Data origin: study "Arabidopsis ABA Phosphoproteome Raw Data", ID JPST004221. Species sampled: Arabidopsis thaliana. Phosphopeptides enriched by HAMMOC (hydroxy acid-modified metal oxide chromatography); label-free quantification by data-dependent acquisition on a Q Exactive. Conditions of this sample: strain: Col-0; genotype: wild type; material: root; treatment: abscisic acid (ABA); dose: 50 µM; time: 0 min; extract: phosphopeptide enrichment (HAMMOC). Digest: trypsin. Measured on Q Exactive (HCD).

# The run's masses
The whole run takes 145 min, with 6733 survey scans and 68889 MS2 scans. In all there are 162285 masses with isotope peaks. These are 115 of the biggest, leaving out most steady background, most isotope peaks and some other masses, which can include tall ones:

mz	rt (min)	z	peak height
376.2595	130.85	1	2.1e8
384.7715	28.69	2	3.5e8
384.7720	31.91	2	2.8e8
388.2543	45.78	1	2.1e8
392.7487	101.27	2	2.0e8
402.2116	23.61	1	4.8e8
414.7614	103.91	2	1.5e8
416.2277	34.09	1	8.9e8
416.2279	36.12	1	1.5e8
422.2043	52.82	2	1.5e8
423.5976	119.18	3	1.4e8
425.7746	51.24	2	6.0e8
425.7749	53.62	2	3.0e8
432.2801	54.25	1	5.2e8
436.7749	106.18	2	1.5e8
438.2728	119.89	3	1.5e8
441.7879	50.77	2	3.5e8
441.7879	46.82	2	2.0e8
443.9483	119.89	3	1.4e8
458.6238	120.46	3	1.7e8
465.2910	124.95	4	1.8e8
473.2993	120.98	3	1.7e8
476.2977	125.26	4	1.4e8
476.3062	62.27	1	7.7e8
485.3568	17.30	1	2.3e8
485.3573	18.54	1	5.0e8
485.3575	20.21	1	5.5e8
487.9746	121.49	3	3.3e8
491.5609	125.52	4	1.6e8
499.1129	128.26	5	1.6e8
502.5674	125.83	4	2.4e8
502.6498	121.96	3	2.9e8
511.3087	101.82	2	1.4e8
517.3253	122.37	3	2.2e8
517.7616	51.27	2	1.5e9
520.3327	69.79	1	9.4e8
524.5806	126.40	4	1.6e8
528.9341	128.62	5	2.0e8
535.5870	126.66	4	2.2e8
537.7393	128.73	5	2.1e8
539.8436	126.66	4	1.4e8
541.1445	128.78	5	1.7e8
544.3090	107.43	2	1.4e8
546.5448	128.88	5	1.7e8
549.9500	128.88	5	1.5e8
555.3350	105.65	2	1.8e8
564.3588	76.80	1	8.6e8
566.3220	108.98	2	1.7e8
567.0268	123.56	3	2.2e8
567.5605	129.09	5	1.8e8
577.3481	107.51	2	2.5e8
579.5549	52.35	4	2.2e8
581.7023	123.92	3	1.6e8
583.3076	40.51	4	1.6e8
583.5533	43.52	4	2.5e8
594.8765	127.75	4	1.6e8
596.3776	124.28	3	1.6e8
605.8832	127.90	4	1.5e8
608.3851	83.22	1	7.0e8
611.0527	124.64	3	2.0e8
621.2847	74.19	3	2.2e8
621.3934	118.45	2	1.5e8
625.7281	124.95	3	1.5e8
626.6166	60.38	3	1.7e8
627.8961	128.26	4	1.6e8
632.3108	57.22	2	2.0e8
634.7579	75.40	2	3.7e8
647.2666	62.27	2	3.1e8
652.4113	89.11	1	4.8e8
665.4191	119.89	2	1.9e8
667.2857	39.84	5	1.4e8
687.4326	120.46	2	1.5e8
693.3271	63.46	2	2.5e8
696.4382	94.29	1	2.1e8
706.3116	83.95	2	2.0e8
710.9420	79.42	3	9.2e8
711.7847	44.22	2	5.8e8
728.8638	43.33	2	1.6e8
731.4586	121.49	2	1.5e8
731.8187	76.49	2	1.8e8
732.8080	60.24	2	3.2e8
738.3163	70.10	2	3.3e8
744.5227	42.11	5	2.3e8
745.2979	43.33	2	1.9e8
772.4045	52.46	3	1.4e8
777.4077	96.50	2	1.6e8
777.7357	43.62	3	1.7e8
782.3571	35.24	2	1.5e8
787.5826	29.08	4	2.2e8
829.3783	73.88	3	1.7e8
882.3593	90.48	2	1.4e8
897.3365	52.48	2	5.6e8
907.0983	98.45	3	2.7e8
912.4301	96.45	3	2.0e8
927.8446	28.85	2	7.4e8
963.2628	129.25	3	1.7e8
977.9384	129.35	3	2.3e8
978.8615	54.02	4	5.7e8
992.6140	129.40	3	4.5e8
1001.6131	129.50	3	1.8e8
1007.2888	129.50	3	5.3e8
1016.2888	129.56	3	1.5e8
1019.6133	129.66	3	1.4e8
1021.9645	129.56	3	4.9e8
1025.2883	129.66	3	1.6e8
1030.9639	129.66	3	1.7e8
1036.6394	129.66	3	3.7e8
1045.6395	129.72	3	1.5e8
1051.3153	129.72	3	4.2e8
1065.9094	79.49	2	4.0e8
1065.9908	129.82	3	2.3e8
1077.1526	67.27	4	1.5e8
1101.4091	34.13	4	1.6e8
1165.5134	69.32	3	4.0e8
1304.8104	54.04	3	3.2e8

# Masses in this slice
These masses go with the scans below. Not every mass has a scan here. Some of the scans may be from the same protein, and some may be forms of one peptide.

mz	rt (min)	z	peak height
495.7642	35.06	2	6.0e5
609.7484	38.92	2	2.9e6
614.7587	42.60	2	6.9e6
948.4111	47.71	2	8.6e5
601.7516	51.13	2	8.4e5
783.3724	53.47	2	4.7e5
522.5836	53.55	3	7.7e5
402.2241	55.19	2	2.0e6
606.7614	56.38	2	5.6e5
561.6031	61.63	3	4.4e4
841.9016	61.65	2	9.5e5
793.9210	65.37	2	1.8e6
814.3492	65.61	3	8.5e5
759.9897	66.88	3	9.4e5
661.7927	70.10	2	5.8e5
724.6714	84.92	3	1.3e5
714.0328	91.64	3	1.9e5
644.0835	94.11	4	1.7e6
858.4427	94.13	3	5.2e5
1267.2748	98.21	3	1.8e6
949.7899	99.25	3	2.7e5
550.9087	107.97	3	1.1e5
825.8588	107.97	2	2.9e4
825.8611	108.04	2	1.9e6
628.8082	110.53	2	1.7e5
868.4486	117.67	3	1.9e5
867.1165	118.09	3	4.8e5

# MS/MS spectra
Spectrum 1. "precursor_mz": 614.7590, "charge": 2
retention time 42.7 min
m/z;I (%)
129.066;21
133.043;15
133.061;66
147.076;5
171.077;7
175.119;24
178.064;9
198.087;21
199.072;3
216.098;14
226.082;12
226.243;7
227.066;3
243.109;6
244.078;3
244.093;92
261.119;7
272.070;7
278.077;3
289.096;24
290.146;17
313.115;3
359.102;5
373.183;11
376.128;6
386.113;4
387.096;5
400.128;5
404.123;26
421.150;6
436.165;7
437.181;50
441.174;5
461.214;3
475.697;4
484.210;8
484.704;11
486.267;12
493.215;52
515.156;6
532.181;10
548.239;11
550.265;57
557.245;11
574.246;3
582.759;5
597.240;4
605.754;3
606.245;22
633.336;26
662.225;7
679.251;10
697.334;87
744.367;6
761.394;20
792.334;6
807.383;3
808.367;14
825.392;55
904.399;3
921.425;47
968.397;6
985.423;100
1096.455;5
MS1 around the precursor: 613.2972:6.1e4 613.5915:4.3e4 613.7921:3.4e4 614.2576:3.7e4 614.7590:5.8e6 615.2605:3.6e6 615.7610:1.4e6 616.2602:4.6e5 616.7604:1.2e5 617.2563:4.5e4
Labelled peaks:
- 133.043: imm. C(cam)
- 175.119: y1
- 216.098: a2
- 226.082: b2-H2O
- 227.066: b2-NH3
- 244.093: b2
- 289.096: internal QC(+57.02)
- 290.146: y2
- 373.183: y3-CH4SO
- 376.128: a3
- 386.113: b3-H2O
- 387.096: b3-NH3
- 404.123: b3
- 436.165: internal C(+57.02)QF
- 437.181: y3
- 461.214: y7-CH4SO++
- 484.210: y7-H2O++
- 484.704: y7-NH3++
- 486.267: y4-CH4SO
- 493.215: y7++
- 515.156: b4-NH3
- 532.181: b4
- 548.239: y8-H2O++
- 550.265: y4
- 557.245: y8++
- 582.759: precursor-CH4SO++
- 605.754: precursor-H2O++
- 606.245: precursor-NH3++
- 633.336: y5-CH4SO
- 662.225: b5-NH3
- 679.251: b5
- 697.334: y5
- 761.394: y6-CH4SO
- 792.334: b6
- 807.383: y6-H2O
- 808.367: y6-NH3
- 825.392: y6
- 921.425: y7-CH4SO
- 968.397: y7-NH3
- 985.423: y7
- 1096.455: y8-NH3
Call: N(+0.98)QC(+57.02)QFIM(+15.99)DR 0.99

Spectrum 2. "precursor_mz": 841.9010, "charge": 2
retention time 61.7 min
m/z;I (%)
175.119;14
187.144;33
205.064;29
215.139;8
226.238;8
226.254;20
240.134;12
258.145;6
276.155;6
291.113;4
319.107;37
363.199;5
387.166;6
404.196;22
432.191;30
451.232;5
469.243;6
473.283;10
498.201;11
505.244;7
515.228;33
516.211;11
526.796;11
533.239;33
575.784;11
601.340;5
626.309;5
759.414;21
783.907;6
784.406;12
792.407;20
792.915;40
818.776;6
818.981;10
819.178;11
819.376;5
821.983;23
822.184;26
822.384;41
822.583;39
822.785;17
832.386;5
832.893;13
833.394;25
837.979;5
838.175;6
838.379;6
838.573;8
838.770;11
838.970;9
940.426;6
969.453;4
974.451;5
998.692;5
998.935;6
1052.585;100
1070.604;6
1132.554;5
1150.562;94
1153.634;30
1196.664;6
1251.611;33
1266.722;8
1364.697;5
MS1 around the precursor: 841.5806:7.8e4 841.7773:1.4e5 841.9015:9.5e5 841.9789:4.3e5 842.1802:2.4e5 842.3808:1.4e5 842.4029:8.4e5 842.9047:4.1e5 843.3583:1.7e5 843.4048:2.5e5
Labelled peaks:
- 175.119: y1
- 187.144: internal IT-CO
- 205.064: b2
- 215.139: internal IT
- 291.113: a3
- 319.107: b3
- 404.196: a4
- 432.191: b4
- 469.243: b5-CH4SO
- 473.283: y4
- 505.244: a5
- 515.228: b5-H2O
- 516.211: b5-NH3
- 526.796: y10-H3PO4++
- 533.239: b5
- 575.784: y10++
- 601.340: y5
- 626.309: y11++
- 759.414: y7
- 792.915: precursor-H3PO4++
- 832.893: precursor-H2O++
- 833.394: precursor-NH3++
- 940.426: y8
- 1052.585: y10-H3PO4
- 1132.554: y10-H2O
- 1150.562: y10
- 1153.634: y11-H3PO4
- 1251.611: y11
- 1266.722: y12-H3PO4
- 1364.697: y12
Call: M(+15.99)GNITPLT(+79.97)GTQGQIR 0.98

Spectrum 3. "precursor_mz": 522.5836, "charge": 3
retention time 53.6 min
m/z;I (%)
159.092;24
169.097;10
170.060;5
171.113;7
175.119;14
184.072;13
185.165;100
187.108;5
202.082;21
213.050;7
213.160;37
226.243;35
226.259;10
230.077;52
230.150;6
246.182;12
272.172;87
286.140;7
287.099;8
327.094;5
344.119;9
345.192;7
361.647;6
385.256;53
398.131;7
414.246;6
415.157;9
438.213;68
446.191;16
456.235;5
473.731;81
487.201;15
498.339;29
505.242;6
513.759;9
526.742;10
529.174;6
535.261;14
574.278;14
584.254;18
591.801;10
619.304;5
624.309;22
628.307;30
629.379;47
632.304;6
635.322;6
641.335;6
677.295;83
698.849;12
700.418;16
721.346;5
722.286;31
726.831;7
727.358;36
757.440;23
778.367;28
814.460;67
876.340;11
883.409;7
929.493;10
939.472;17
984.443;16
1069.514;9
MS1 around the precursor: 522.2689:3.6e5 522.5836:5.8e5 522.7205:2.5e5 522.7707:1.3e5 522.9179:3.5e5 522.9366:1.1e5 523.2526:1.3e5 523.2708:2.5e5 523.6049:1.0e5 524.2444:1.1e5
Labelled peaks:
- 159.092: imm. W
- 175.119: y1
- 185.165: a2
- 213.160: b2
- 272.172: y2
- 361.647: y6++
- 526.742: y9++
- 584.254: y10++
- 624.309: y6-H3PO4
- 628.307: y11-H3PO4++
- 677.295: y11++
- 722.286: y6
- 726.831: y12++
Call: LVWDTTKPDGT(+79.97)PR 0.99
Looks chimeric with: NDGGAMIPIR/2 at m/z 522.27, with b2 230.077, b3 287.099, b4 344.119, y3 385.256, b5 415.157, y4 498.339, y5 629.379, y6 700.418, y7 757.440, y8 814.460

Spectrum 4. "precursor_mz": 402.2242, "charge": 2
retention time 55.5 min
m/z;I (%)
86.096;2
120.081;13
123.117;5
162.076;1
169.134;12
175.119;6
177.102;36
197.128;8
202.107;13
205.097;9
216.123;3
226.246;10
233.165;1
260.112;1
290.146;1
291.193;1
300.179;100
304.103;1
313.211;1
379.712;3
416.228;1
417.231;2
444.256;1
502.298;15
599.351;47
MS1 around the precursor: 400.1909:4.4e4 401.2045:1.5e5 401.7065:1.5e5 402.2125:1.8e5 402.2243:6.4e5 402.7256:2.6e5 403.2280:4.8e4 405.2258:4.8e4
Labelled peaks:
- 86.096: imm. L/I
- 120.081: imm. F
- 169.134: internal PV-CO
- 175.119: y1
- 177.102: a2
- 197.128: internal PV
- 205.097: b2
- 290.146: y2
- 300.179: y5++
- 502.298: y4
- 599.351: y5
Call: GFPVIDR 0.65

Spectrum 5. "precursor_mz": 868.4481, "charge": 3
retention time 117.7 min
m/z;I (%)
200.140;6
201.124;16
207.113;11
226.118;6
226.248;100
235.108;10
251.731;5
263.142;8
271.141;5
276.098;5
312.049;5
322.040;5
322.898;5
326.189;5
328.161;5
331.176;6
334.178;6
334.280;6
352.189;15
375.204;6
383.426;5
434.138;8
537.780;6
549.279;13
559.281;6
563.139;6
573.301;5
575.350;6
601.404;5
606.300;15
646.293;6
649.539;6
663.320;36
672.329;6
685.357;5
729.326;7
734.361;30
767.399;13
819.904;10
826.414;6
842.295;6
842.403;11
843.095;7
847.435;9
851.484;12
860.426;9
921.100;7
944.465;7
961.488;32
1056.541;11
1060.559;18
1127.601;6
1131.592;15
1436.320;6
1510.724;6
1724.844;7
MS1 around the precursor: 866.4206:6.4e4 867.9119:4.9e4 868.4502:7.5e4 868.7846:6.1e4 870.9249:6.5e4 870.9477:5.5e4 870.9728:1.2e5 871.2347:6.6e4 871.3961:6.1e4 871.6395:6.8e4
Labelled peaks:
- 201.124: b2
- 271.141: internal AAQ
- 328.161: internal AQQ
- 434.138: internal SC(+57.02)AD
- 549.279: y4
- 606.300: y5
- 646.293: y6-NH3
- 663.320: y6
- 685.357: y13-H2O++
- 729.326: b7-H2O
- 734.361: y7
- 842.403: b8-H2O
- 847.435: y8
- 860.426: b8
- 944.465: y9-NH3
- 961.488: y9
- 1056.541: b10-H2O
- 1060.559: y10
- 1131.592: y11
Call: TVSC(+57.02)ADILTIAAQQAVNLAGGPSW(+3.99)R 0.35

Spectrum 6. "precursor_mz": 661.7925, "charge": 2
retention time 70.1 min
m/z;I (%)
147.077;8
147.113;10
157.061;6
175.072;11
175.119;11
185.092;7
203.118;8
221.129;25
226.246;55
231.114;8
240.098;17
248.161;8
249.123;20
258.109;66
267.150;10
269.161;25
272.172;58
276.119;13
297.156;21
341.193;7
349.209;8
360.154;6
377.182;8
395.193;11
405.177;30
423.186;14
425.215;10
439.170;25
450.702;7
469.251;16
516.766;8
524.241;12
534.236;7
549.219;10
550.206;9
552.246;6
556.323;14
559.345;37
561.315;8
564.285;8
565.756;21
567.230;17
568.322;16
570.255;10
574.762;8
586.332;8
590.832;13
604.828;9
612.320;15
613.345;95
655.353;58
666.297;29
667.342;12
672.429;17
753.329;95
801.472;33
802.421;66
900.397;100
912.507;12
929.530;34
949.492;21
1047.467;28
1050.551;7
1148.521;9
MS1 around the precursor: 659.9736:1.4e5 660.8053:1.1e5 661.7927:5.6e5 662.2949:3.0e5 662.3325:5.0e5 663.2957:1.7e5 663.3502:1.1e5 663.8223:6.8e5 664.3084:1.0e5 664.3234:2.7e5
Labelled peaks:
- 147.077: a2
- 157.061: b2-H2O
- 175.072: b2
- 175.119: y1
- 221.129: internal TF-CO
- 231.114: internal TF-H2O
- 249.123: internal TF
- 258.109: b3-H2O
- 272.172: y2
- 276.119: b3
- 341.193: y3-H3PO4
- 395.193: a4
- 405.177: b4-H2O
- 423.186: b4
- 439.170: y3
- 450.702: y7++
- 469.251: y4-H3PO4
- 524.241: y8++
- 549.219: y4-H2O
- 550.206: y4-NH3
- 552.246: b5-H2O
- 565.756: y9-H2O++
- 567.230: y4
- 568.322: y5-H3PO4
- 570.255: b5
- 574.762: y9++
- 655.353: y6-H3PO4
- 666.297: y5
- 753.329: y6
- 802.421: y7-H3PO4
- 900.397: y7
- 949.492: y8-H3PO4
- 1047.467: y8
- 1148.521: y9
Call: SSTFFSVQS(+79.97)PR 0.99

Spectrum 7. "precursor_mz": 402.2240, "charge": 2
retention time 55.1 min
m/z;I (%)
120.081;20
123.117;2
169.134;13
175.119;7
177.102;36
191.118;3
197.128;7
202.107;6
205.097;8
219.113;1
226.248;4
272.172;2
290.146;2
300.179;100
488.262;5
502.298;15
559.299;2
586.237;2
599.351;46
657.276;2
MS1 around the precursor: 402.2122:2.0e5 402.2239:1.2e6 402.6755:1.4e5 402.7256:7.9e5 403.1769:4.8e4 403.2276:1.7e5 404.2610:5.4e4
Labelled peaks:
- 120.081: imm. F
- 169.134: internal PV-CO
- 175.119: y1
- 177.102: a2
- 197.128: internal PV
- 205.097: b2
- 290.146: y2
- 300.179: y5++
- 502.298: y4
- 599.351: y5
Call: GFPVIDR 0.70

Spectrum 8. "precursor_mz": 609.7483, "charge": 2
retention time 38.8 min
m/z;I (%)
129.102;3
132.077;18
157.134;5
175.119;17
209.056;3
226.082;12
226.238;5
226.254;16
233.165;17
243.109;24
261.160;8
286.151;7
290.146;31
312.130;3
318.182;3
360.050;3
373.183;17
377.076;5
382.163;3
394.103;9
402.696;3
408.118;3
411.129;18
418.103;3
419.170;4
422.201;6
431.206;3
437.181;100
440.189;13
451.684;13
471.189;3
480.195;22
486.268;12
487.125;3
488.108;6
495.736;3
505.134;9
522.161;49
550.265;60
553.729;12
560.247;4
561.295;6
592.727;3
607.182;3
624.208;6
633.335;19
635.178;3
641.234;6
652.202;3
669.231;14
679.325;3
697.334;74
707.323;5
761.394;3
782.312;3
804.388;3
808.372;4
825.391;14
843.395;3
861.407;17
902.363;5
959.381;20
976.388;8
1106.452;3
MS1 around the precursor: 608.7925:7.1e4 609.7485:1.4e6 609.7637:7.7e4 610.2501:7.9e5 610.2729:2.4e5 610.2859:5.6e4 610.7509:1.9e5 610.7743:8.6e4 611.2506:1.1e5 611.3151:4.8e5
Against scan 1, the neutral mass is about 10.02 Da lighter. The peaks in common include that scan's y1, y2, y3, y4, y5 and y6. Shifted by that mass: scan 1's b3 to 394.103, b4 to 522.161, b5 to 669.231, b6 to 782.312.
Labelled peaks:
- 175.119: y1
- 226.082: b2-NH3
- 233.165: internal FI-CO
- 243.109: b2
- 261.160: internal FI
- 290.146: y2
- 373.183: y3-CH4SO
- 377.076: b3-NH3
- 394.103: b3
- 408.118: internal QC(+47.98)Q
- 419.170: y3-H2O
- 437.181: y3
- 486.268: y4-CH4SO
- 505.134: b4-NH3
- 522.161: b4
- 550.265: y4
- 633.335: y5-CH4SO
- 641.234: a5
- 652.202: b5-NH3
- 669.231: b5
- 679.325: y5-H2O
- 697.334: y5
- 761.394: y6-CH4SO
- 782.312: b6
- 808.372: y6-NH3
- 825.391: y6
- 976.388: y7
Call: NQC(+47.98)QFIM(+15.99)DR 0.90

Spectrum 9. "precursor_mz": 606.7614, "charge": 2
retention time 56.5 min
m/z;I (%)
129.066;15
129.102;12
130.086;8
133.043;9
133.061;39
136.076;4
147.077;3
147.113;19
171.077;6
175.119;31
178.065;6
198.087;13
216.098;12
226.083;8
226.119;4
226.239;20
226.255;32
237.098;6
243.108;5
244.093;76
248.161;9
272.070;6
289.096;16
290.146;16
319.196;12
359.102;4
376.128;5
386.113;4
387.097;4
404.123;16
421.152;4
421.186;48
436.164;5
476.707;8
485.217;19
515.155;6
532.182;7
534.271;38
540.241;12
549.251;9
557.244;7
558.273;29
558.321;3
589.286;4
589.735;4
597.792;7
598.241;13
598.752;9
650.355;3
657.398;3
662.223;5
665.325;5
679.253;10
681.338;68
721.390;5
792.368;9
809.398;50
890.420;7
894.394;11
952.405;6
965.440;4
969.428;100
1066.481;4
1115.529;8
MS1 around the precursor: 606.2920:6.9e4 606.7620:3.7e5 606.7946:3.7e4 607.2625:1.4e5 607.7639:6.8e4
Compared with scan 1, this peptide measures about 16.00 Da lighter. Recurring here: scan 1's b2, b3, b4, b5, y1 and y2. Shifted by that mass: scan 1's y3 to 421.186, y4 to 534.271, y5 to 681.338, y6 to 809.398, y7 to 969.428.
Labelled peaks:
- 133.043: imm. C(cam)
- 175.119: y1
- 216.098: a2
- 226.083: b2-H2O
- 244.093: b2
- 289.096: internal QC(+57.02)
- 290.146: y2
- 376.128: a3
- 386.113: b3-H2O
- 387.097: b3-NH3
- 404.123: b3
- 421.186: y3
- 436.164: internal C(+57.02)QF
- 476.707: y7-NH3++
- 485.217: y7++
- 515.155: b4-NH3
- 532.182: b4
- 534.271: y4
- 540.241: y8-H2O++
- 549.251: y8++
- 598.241: precursor-NH3++
- 662.223: b5-NH3
- 679.253: b5
- 681.338: y5
- 792.368: y6-NH3
- 809.398: y6
- 952.405: y7-NH3
- 969.428: y7
Call: N(+0.98)QC(+57.02)QFIMDR 0.95

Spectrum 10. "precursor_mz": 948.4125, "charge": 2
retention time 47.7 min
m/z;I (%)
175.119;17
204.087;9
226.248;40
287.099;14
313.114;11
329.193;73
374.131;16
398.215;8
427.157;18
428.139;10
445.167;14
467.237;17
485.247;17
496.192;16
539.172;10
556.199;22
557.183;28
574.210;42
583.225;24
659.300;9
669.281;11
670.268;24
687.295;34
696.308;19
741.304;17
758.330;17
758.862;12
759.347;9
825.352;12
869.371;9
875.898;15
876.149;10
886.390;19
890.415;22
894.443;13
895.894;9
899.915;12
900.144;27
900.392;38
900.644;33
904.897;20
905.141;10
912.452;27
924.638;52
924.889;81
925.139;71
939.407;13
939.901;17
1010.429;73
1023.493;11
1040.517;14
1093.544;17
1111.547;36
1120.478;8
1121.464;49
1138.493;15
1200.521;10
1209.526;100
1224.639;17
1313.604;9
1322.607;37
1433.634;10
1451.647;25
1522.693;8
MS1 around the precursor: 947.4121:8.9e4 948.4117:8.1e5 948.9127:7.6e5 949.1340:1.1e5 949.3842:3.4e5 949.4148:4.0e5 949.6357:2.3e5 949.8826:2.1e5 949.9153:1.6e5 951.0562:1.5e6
Labelled peaks:
- 175.119: y1
- 287.099: b3
- 329.193: y3
- 374.131: b4
- 398.215: y4-H3PO4
- 427.157: b5-H2O
- 428.139: b5-NH3
- 445.167: b5
- 485.247: y5-H3PO4
- 496.192: y4
- 556.199: b6-H2O
- 557.183: b6-NH3
- 574.210: b6
- 583.225: y5
- 659.300: a7
- 669.281: b7-H2O
- 670.268: b7-NH3
- 687.295: b7
- 696.308: y6
- 741.304: b8-NH3
- 758.330: b8
- 825.352: y7
- 869.371: b9-NH3
- 886.390: b9
- 912.452: y9-H3PO4
- 939.407: precursor-H2O++
- 939.901: precursor-NH3++
- 1010.429: y9
- 1040.517: y10-H3PO4
- 1111.547: y11-H3PO4
- 1120.478: y10-H2O
- 1121.464: y10-NH3
- 1138.493: y10
- 1200.521: b12
- 1209.526: y11
- 1224.639: y12-H3PO4
- 1313.604: b13
- 1322.607: y12
- 1433.634: y13-H2O
- 1451.647: y13
- 1522.693: y14
Call: DGNSAEIAQGQELSS(+79.97)PGR 0.99

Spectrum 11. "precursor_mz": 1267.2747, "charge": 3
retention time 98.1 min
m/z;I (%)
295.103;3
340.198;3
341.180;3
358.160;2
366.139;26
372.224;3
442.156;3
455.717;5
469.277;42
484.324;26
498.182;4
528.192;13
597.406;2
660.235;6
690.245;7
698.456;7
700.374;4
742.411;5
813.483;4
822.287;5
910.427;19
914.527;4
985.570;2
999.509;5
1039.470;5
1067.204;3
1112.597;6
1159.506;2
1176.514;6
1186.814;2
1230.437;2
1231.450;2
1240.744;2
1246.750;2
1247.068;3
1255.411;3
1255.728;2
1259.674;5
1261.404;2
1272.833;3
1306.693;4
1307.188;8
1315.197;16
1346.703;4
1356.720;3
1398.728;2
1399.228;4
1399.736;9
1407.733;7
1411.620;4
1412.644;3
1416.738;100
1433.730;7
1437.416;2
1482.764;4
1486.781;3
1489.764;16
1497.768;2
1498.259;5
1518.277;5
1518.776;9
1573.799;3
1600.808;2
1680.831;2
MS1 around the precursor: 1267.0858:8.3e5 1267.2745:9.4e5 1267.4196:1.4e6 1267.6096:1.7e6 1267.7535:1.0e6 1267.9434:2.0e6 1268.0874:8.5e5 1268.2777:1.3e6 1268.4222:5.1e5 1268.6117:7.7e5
Labelled peaks:
- 484.324: y4
- 597.406: y5
- 698.456: y6
- 813.483: y7
- 914.527: y8
- 985.570: y9
Call: VQC(+57.02)PRNELKGLIQTDQELFS(+79.97)S(+79.97)PNATDTIPLVR 0.55

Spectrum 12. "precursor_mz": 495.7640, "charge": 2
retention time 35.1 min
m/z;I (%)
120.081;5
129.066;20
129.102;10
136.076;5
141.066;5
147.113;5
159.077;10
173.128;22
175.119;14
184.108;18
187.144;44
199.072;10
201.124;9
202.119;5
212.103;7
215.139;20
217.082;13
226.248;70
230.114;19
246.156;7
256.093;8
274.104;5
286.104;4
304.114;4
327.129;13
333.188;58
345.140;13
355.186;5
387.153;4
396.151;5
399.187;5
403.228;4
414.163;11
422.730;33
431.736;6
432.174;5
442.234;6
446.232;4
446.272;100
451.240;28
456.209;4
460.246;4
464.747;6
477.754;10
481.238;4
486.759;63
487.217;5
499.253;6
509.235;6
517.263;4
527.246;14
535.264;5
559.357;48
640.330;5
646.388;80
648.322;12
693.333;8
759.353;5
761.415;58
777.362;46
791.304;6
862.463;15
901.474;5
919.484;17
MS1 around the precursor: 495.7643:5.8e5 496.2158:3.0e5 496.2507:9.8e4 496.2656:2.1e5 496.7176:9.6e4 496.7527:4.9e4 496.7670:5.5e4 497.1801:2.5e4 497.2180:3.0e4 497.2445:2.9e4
Labelled peaks:
- 129.066: b2
- 141.066: internal GT-H2O
- 159.077: internal GT
- 173.128: internal SI-CO
- 175.119: y1
- 199.072: internal TD-H2O
- 201.124: internal SI
- 202.119: a3
- 212.103: b3-H2O
- 217.082: internal TD
- 230.114: b3
- 246.156: y2
- 256.093: internal GTD-H2O
- 274.104: internal GTD
- 286.104: internal TDS-H2O
- 304.114: internal TDS
- 327.129: b4-H2O
- 333.188: y3
- 345.140: b4
- 414.163: b5-H2O
- 422.730: y8-H2O++
- 431.736: y8++
- 432.174: b5
- 446.272: y4
- 451.240: y9-H2O++
- 460.246: y9++
- 486.759: precursor-H2O++
- 527.246: b6-H2O
- 559.357: y5
- 640.330: b7-H2O
- 646.388: y6
- 761.415: y7
- 862.463: y8
- 901.474: y9-H2O
- 919.484: y9
Call: AGTDSIISAR 0.99

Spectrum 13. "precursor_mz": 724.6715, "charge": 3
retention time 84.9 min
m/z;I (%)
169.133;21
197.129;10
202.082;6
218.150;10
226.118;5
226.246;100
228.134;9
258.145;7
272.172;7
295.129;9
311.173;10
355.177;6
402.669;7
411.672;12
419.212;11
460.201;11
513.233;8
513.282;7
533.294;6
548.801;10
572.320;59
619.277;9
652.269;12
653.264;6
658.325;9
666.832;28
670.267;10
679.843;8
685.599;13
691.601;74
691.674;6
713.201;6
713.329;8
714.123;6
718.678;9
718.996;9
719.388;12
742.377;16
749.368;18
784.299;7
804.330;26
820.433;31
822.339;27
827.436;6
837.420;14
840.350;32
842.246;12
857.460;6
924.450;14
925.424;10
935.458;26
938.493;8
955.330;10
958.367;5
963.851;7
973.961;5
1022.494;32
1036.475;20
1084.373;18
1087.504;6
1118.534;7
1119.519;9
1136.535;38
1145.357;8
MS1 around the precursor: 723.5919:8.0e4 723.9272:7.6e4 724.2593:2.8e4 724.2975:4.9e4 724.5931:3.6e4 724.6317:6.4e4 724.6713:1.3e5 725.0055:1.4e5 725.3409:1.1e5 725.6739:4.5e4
Labelled peaks:
- 169.133: internal PV-CO
- 197.129: internal PV
- 202.082: internal NS
- 218.150: y2
- 228.134: internal LN
- 258.145: b2
- 311.173: internal PVN
- 355.177: internal PAW
- 411.672: b7-H2O++
- 460.201: b8-H2O++
- 513.233: internal PVNSD
- 572.320: y5
- 619.277: b11++
- 652.269: b5
- 658.325: y12-NH3++
- 666.832: y12++
- 718.996: precursor-NH3+++
- 719.388: y6
- 742.377: b7-H3PO4
- 820.433: y7
- 822.339: b7-H2O
- 840.350: b7
- 935.458: y8
- 938.493: b9-H3PO4
- 1022.494: y9
- 1036.475: b9
- 1118.534: y10-H2O
- 1119.519: y10-NH3
- 1136.535: y10
Call: KES(+79.97)LNSTPVNSDTFPAWAK 0.95

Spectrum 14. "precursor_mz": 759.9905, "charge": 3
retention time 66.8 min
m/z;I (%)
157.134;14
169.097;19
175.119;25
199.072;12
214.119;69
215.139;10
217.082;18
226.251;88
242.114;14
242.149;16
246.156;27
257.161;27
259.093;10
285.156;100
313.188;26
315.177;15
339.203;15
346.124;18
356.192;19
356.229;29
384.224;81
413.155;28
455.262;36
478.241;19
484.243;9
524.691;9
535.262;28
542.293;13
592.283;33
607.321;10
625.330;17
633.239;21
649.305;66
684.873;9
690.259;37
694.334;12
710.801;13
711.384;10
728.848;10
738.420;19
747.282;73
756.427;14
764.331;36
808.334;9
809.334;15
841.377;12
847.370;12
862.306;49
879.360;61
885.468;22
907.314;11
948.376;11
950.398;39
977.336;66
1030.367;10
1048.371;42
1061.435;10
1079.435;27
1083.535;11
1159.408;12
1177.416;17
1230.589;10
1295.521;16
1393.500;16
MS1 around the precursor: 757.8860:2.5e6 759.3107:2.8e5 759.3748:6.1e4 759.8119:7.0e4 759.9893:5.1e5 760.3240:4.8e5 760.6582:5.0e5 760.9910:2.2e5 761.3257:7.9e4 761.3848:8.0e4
Labelled peaks: -
Call: unidentified

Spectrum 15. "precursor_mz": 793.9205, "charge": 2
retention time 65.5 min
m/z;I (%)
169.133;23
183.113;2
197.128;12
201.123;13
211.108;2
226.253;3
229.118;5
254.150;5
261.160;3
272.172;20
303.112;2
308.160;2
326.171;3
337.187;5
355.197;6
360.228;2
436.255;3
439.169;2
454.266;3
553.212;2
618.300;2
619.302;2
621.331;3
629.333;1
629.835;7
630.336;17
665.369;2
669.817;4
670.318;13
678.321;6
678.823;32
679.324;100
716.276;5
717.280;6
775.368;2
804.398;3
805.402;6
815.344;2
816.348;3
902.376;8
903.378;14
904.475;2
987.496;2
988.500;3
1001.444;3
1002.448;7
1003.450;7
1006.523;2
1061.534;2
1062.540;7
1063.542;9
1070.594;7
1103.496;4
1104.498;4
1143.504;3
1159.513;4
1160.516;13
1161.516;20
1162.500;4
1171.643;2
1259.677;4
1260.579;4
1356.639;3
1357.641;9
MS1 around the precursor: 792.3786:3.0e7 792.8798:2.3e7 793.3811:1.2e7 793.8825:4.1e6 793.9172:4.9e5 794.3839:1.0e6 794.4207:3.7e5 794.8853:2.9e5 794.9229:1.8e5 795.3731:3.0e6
Labelled peaks:
- 303.112: b3
- 1070.594: y10
- 1171.643: y11
Call: MGNITPLTGTQGQIR 0.60

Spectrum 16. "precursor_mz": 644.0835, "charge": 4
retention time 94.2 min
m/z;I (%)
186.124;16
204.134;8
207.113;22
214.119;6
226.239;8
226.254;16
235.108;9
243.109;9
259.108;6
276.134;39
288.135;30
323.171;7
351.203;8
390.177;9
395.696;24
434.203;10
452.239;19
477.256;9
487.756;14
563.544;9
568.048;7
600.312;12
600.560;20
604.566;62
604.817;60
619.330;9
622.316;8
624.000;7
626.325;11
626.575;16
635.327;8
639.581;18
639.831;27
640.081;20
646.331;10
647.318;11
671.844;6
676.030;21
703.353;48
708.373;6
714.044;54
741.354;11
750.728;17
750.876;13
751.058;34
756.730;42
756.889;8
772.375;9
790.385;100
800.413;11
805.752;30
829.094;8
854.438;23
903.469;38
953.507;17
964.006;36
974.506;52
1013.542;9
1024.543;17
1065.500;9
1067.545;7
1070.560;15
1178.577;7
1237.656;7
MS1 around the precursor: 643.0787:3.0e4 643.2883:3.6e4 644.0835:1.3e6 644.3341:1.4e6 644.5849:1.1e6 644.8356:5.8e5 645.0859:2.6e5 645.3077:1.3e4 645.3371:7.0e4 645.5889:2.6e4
Labelled peaks:
- 186.124: y2-H2O
- 204.134: y2
- 207.113: internal SF-CO
- 214.119: internal NV
- 235.108: internal SF
- 243.109: internal QN
- 276.134: internal FQ
- 288.135: b3-H2O
- 351.203: y3
- 390.177: internal FQN
- 395.696: y8++
- 434.203: b4
- 452.239: y9++
- 487.756: y10++
- 604.566: y23++++
- 604.817: y23++++ 13C
- 624.000: y18+++
- 626.325: y24++++
- 626.575: y24++++ 13C
- 639.581: precursor-H2O++++
- 639.831: precursor-NH3++++
- 640.081: precursor-NH3++++ 13C
- 646.331: y6
- 647.318: b6
- 676.030: y20+++
- 703.353: y7
- 714.044: y21+++
- 750.876: b14++
- 756.730: y22+++
- 772.375: y8-H2O
- 790.385: y8
- 800.413: b15++
- 805.752: y23+++
- 903.469: y9
- 964.006: y19++
- 974.506: y10
- 1013.542: y20++
- 1070.560: y21++
Call: ASFQNVGLDRPSDLVALSGGHTFGK 0.99

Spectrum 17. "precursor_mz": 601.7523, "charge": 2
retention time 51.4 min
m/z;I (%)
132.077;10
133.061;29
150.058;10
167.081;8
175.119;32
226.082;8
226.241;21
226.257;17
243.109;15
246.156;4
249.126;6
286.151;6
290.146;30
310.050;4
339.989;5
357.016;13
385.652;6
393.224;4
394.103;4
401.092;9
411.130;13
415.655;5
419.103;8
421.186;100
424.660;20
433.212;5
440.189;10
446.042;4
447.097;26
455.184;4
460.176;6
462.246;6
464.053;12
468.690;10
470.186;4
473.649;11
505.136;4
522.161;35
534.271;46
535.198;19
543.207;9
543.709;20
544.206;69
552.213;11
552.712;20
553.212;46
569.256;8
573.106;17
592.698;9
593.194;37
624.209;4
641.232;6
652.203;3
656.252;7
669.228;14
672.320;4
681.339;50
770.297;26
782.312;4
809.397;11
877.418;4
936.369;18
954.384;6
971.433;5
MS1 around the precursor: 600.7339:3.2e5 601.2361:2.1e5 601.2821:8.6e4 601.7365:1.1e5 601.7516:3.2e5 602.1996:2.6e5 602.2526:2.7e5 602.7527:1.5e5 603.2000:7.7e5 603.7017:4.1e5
Compared with scan 8, the neutral mass is about 15.99 Da lighter. Shared peaks include scan 8's b2, b3, b4, b5, b6, y1 and y2. Moved by the same mass: that scan's y3 to 421.186, y4 to 534.271, y5 to 681.339, y6 to 809.397.
Labelled peaks:
- 175.119: y1
- 226.082: b2-NH3
- 243.109: b2
- 290.146: y2
- 394.103: b3
- 421.186: y3
- 505.136: b4-NH3
- 522.161: b4
- 534.271: y4
- 641.232: a5
- 652.203: b5-NH3
- 669.228: b5
- 681.339: y5
- 782.312: b6
- 809.397: y6
Call: NQC(+47.98)QFIMDR 0.90

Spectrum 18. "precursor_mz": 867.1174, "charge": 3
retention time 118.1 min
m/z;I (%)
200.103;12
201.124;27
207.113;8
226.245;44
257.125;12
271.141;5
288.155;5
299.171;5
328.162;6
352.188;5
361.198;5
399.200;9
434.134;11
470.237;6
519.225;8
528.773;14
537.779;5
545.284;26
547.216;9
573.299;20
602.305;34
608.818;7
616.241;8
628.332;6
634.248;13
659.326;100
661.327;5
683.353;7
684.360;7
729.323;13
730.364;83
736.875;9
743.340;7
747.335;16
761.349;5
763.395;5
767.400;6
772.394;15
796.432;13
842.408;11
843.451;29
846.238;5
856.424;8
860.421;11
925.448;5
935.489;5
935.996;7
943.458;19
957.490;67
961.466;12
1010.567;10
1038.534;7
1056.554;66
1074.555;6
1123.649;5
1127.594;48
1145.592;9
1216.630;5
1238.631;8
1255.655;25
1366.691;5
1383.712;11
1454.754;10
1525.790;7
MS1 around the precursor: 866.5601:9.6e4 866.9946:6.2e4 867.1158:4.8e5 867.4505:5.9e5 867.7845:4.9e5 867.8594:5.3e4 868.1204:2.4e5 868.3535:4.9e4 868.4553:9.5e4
Labelled peaks:
- 200.103: internal AQ
- 201.124: b2
- 257.125: internal QQ
- 271.141: internal AAQ
- 288.155: b3
- 299.171: internal QAV
- 328.162: internal AQQ
- 361.198: y2
- 399.200: internal AAQQ
- 434.134: internal SC(+57.02)AD
- 519.225: b5
- 545.284: y4
- 602.305: y5
- 616.241: b6-H2O
- 628.332: y12++
- 634.248: b6
- 659.326: y6
- 683.353: y13-H2O++
- 729.323: b7-H2O
- 730.364: y7
- 747.335: b7
- 763.395: y15++
- 842.408: b8-H2O
- 843.451: y8
- 860.421: b8
- 943.458: b9-H2O
- 957.490: y9
- 961.466: b9
- 1056.554: y10
- 1074.555: b10
- 1127.594: y11
- 1145.592: b11
- 1216.630: b12
- 1238.631: y12-NH3
- 1255.655: y12
- 1366.691: y13-NH3
- 1383.712: y13
- 1454.754: y14
- 1525.790: y15
Call: TVSC(+57.02)ADILTIAAQQAVNLAGGPSWR 0.99

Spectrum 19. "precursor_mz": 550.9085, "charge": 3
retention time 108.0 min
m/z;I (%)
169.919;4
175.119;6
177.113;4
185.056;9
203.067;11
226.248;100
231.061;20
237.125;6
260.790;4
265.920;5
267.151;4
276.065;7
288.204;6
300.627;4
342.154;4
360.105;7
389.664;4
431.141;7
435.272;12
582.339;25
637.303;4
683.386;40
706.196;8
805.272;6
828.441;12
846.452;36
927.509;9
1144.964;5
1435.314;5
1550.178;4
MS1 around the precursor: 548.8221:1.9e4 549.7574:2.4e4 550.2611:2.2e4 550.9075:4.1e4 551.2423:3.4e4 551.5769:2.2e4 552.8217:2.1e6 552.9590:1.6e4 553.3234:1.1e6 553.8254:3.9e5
Labelled peaks:
- 175.119: y1
- 203.067: a2
- 231.061: b2
- 276.065: internal DC(+57.02)
- 288.204: y2
- 360.105: b3
- 431.141: b4
- 435.272: y3
- 582.339: y4
- 637.303: y10-H2O++
- 683.386: y5
- 706.196: b6
- 805.272: b7
- 828.441: y6-H2O
- 846.452: y6
- 927.509: y7-H2O
Call: DDEADC(+57.02)VYTFFLR 0.99

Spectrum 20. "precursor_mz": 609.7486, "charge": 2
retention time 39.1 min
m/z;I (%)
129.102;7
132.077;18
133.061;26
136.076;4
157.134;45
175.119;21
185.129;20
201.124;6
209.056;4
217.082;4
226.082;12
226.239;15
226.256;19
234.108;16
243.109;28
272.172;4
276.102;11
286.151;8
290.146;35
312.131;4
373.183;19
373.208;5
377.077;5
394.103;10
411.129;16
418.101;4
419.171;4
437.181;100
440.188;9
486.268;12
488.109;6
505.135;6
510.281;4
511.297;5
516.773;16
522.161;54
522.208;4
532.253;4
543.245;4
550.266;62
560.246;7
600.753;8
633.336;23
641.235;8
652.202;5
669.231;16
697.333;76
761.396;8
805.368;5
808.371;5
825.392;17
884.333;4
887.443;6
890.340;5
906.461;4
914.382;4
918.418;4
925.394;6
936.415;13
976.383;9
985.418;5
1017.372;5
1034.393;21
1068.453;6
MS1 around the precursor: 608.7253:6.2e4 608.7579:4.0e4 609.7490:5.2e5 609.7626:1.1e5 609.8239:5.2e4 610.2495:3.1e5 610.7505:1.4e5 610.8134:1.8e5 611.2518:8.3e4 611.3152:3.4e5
Same precursor as scan 8 and at about the same time. Recurring here: that scan's b5, y1, y2, y3, y4, y5, y6 and y7.
Labelled peaks:
- 175.119: y1
- 226.082: b2-NH3
- 243.109: b2
- 290.146: y2
- 373.183: y3-CH4SO
- 377.077: b3-NH3
- 394.103: b3
- 419.171: y3-H2O
- 437.181: y3
- 486.268: y4-CH4SO
- 505.135: b4-NH3
- 522.161: b4
- 532.253: y4-H2O
- 550.266: y4
- 633.336: y5-CH4SO
- 641.235: a5
- 652.202: b5-NH3
- 669.231: b5
- 697.333: y5
- 761.396: y6-CH4SO
- 808.371: y6-NH3
- 825.392: y6
- 976.383: y7
Call: NQC(+47.98)QFIM(+15.99)DR 0.90

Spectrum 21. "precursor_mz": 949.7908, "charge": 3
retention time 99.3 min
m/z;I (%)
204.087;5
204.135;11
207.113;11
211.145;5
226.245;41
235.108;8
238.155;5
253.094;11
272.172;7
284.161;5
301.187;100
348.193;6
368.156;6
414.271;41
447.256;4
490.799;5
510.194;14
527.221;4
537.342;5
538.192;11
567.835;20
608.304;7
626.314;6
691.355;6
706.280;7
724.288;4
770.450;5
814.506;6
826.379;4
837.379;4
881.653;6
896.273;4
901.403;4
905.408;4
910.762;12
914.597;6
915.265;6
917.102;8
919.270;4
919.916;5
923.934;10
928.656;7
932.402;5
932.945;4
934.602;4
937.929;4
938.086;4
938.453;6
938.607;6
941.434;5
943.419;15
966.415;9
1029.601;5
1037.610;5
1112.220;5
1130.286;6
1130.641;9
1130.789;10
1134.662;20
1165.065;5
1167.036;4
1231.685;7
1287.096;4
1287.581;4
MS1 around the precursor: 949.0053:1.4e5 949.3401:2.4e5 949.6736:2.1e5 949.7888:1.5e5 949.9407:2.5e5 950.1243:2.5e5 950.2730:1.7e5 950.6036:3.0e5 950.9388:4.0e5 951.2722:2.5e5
Labelled peaks:
- 204.135: y2
- 284.161: y3-NH3
- 301.187: y3
- 414.271: y4
- 510.194: a5
- 538.192: b5
- 626.314: b7-H3PO4
- 706.280: b7-H2O
- 724.288: b7
- 814.506: y8
- 837.379: b8
- 966.415: b9
- 1029.601: y10
- 1130.641: y11
- 1231.685: y12
Call: SSS(+79.97)PVSVLESSSSSSQTTNTTSLVLPGK 0.50; S(+79.97)SSPVSVLESSSSSSQTTNTTSLVLPGK 0.25; SS(+79.97)SPVSVLESSSSSSQTTNTTSLVLPGK 0.15
The site of the modification is ambiguous.

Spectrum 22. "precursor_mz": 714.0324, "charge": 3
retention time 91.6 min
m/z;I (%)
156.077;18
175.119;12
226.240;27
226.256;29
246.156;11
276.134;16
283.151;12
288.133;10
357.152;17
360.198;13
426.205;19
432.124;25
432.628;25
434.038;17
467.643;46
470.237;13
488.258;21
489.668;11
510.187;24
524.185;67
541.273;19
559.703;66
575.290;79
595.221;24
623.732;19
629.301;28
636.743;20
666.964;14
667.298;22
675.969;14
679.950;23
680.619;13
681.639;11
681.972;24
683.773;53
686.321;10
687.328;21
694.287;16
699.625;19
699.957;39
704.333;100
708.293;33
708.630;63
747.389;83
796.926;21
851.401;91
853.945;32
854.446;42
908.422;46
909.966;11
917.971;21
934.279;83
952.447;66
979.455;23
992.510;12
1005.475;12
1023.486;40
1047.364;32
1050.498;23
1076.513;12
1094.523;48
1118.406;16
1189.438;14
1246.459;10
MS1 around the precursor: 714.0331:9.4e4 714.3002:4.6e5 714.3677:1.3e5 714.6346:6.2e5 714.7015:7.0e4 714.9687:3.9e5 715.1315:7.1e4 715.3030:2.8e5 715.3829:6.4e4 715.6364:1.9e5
Compared with scan 16, this peptide measures about 433.23 Da lighter. Shifted by that mass, divided by the ion's charge: scan 16's y8 to 357.152 (y4 here), y9 to 470.237 (y5 here), y10 to 541.273 (y6 here), y19++ to 747.389 (y15++ here), y20++ to 796.926 (y16++ here).
Labelled peaks:
- 156.077: y1
- 288.133: b3-H2O
- 357.152: y4
- 470.237: y5
- 541.273: y6
- 629.301: b6-H2O
- 686.321: b7-H2O
- 704.333: b7
- 747.389: y15++
- 796.926: y16++
- 853.945: y17++
- 854.446: y17++ 13C
- 917.971: y18++
Call: ASFQNVGLDRPSDLVALSGGH 0.90

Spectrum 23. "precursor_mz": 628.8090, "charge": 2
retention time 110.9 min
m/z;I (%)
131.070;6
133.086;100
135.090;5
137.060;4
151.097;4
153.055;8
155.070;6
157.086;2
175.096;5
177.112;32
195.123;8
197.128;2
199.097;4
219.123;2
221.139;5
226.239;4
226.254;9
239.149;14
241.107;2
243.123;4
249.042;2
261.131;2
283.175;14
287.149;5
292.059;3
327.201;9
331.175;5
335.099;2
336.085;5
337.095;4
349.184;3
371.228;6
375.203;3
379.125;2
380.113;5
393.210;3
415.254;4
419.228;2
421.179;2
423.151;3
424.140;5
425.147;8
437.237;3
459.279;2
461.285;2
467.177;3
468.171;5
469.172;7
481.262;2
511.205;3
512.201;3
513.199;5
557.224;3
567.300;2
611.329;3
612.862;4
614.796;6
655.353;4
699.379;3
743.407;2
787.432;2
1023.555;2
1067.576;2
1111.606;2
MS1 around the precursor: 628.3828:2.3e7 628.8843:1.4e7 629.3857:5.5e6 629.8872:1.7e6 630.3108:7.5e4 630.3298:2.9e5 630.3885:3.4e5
Labelled peaks: -
Call: no reliable match

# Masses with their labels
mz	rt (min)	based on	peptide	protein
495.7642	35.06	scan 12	AGTDSIISAR	PLAT2 (or a close relative)
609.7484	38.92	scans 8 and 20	NQC(+47.98)QFIM(+15.99)DR	PER32 (or a close relative)
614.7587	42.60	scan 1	N(+0.98)QC(+57.02)QFIM(+15.99)DR	PER32 (or a close relative)
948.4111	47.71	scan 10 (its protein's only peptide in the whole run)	DGNSAEIAQGQELSS(+79.97)PGR	RING-type E3 ubiquitin transferase (A0A7G2ENM4) (rests on one peptide)
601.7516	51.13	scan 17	NQC(+47.98)QFIMDR	PER32 (or a close relative)
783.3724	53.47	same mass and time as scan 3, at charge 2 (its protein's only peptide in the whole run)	LVWDTTKPDGT(+79.97)PR	GER2 (rests on one peptide)
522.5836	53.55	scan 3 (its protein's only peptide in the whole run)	LVWDTTKPDGT(+79.97)PR	GER2 (rests on one peptide)
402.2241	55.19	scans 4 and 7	GFPVIDR (uncertain)	PER32 (or a close relative), if the peptide is right
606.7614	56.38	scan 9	N(+0.98)QC(+57.02)QFIMDR	PER32 (or a close relative)
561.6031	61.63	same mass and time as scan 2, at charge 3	M(+15.99)GNITPLT(+79.97)GTQGQIR	PER32
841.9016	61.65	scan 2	M(+15.99)GNITPLT(+79.97)GTQGQIR	PER32
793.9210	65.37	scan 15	MGNITPLTGTQGQIR (uncertain)	PER32, if the peptide is right
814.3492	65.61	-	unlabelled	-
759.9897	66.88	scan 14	unlabelled	-
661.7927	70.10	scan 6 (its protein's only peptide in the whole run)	SSTFFSVQS(+79.97)PR	AP-5 complex subunit beta-like protein (Q9LT22) (rests on one peptide)
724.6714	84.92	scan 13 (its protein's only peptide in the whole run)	KES(+79.97)LNSTPVNSDTFPAWAK	ECA1 (rests on one peptide)
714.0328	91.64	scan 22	ASFQNVGLDRPSDLVALSGGH	PER32
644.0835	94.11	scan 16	ASFQNVGLDRPSDLVALSGGHTFGK	PER32
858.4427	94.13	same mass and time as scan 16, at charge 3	ASFQNVGLDRPSDLVALSGGHTFGK	PER32
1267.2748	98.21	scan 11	VQC(+57.02)PRNELKGLIQTDQELFS(+79.97)S(+79.97)PNATDTIPLVR (uncertain)	a variant or close relative of PER32, if the peptide is right
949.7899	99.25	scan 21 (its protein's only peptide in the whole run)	SSS(+79.97)PVSVLESSSSSSQTTNTTSLVLPGK (site uncertain)	GATA8 (rests on one peptide)
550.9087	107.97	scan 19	DDEADC(+57.02)VYTFFLR	PLAT2
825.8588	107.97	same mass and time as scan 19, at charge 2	DDEADC(+57.02)VYTFFLR	PLAT2
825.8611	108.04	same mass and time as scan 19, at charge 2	DDEADC(+57.02)VYTFFLR	PLAT2
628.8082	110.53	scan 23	unlabelled	-
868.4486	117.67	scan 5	TVSC(+57.02)ADILTIAAQQAVNLAGGPSW(+3.99)R (only a guess)	PER32, if the peptide is right
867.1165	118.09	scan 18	TVSC(+57.02)ADILTIAAQQAVNLAGGPSWR	PER32

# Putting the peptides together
- Scans 1, 2, 8, 9, 16, 17, 18, 20 and 22: 5 peptides of Peroxidase 32 (PER32, Q9LHB9). These scans cover residues 123-147, 179-212 and 313-327 of its 352 residues. 1 of the peptides could also come from a close relative. Scans 4, 5, 7, 11 and 15 may belong here too.
- Scans 12 and 19: 2 peptides of PLAT domain-containing protein 2 (PLAT2, Q9SIE7). These scans cover residues 26-38 and 45-54 of its 183 residues. 1 of the peptides could also come from a close relative.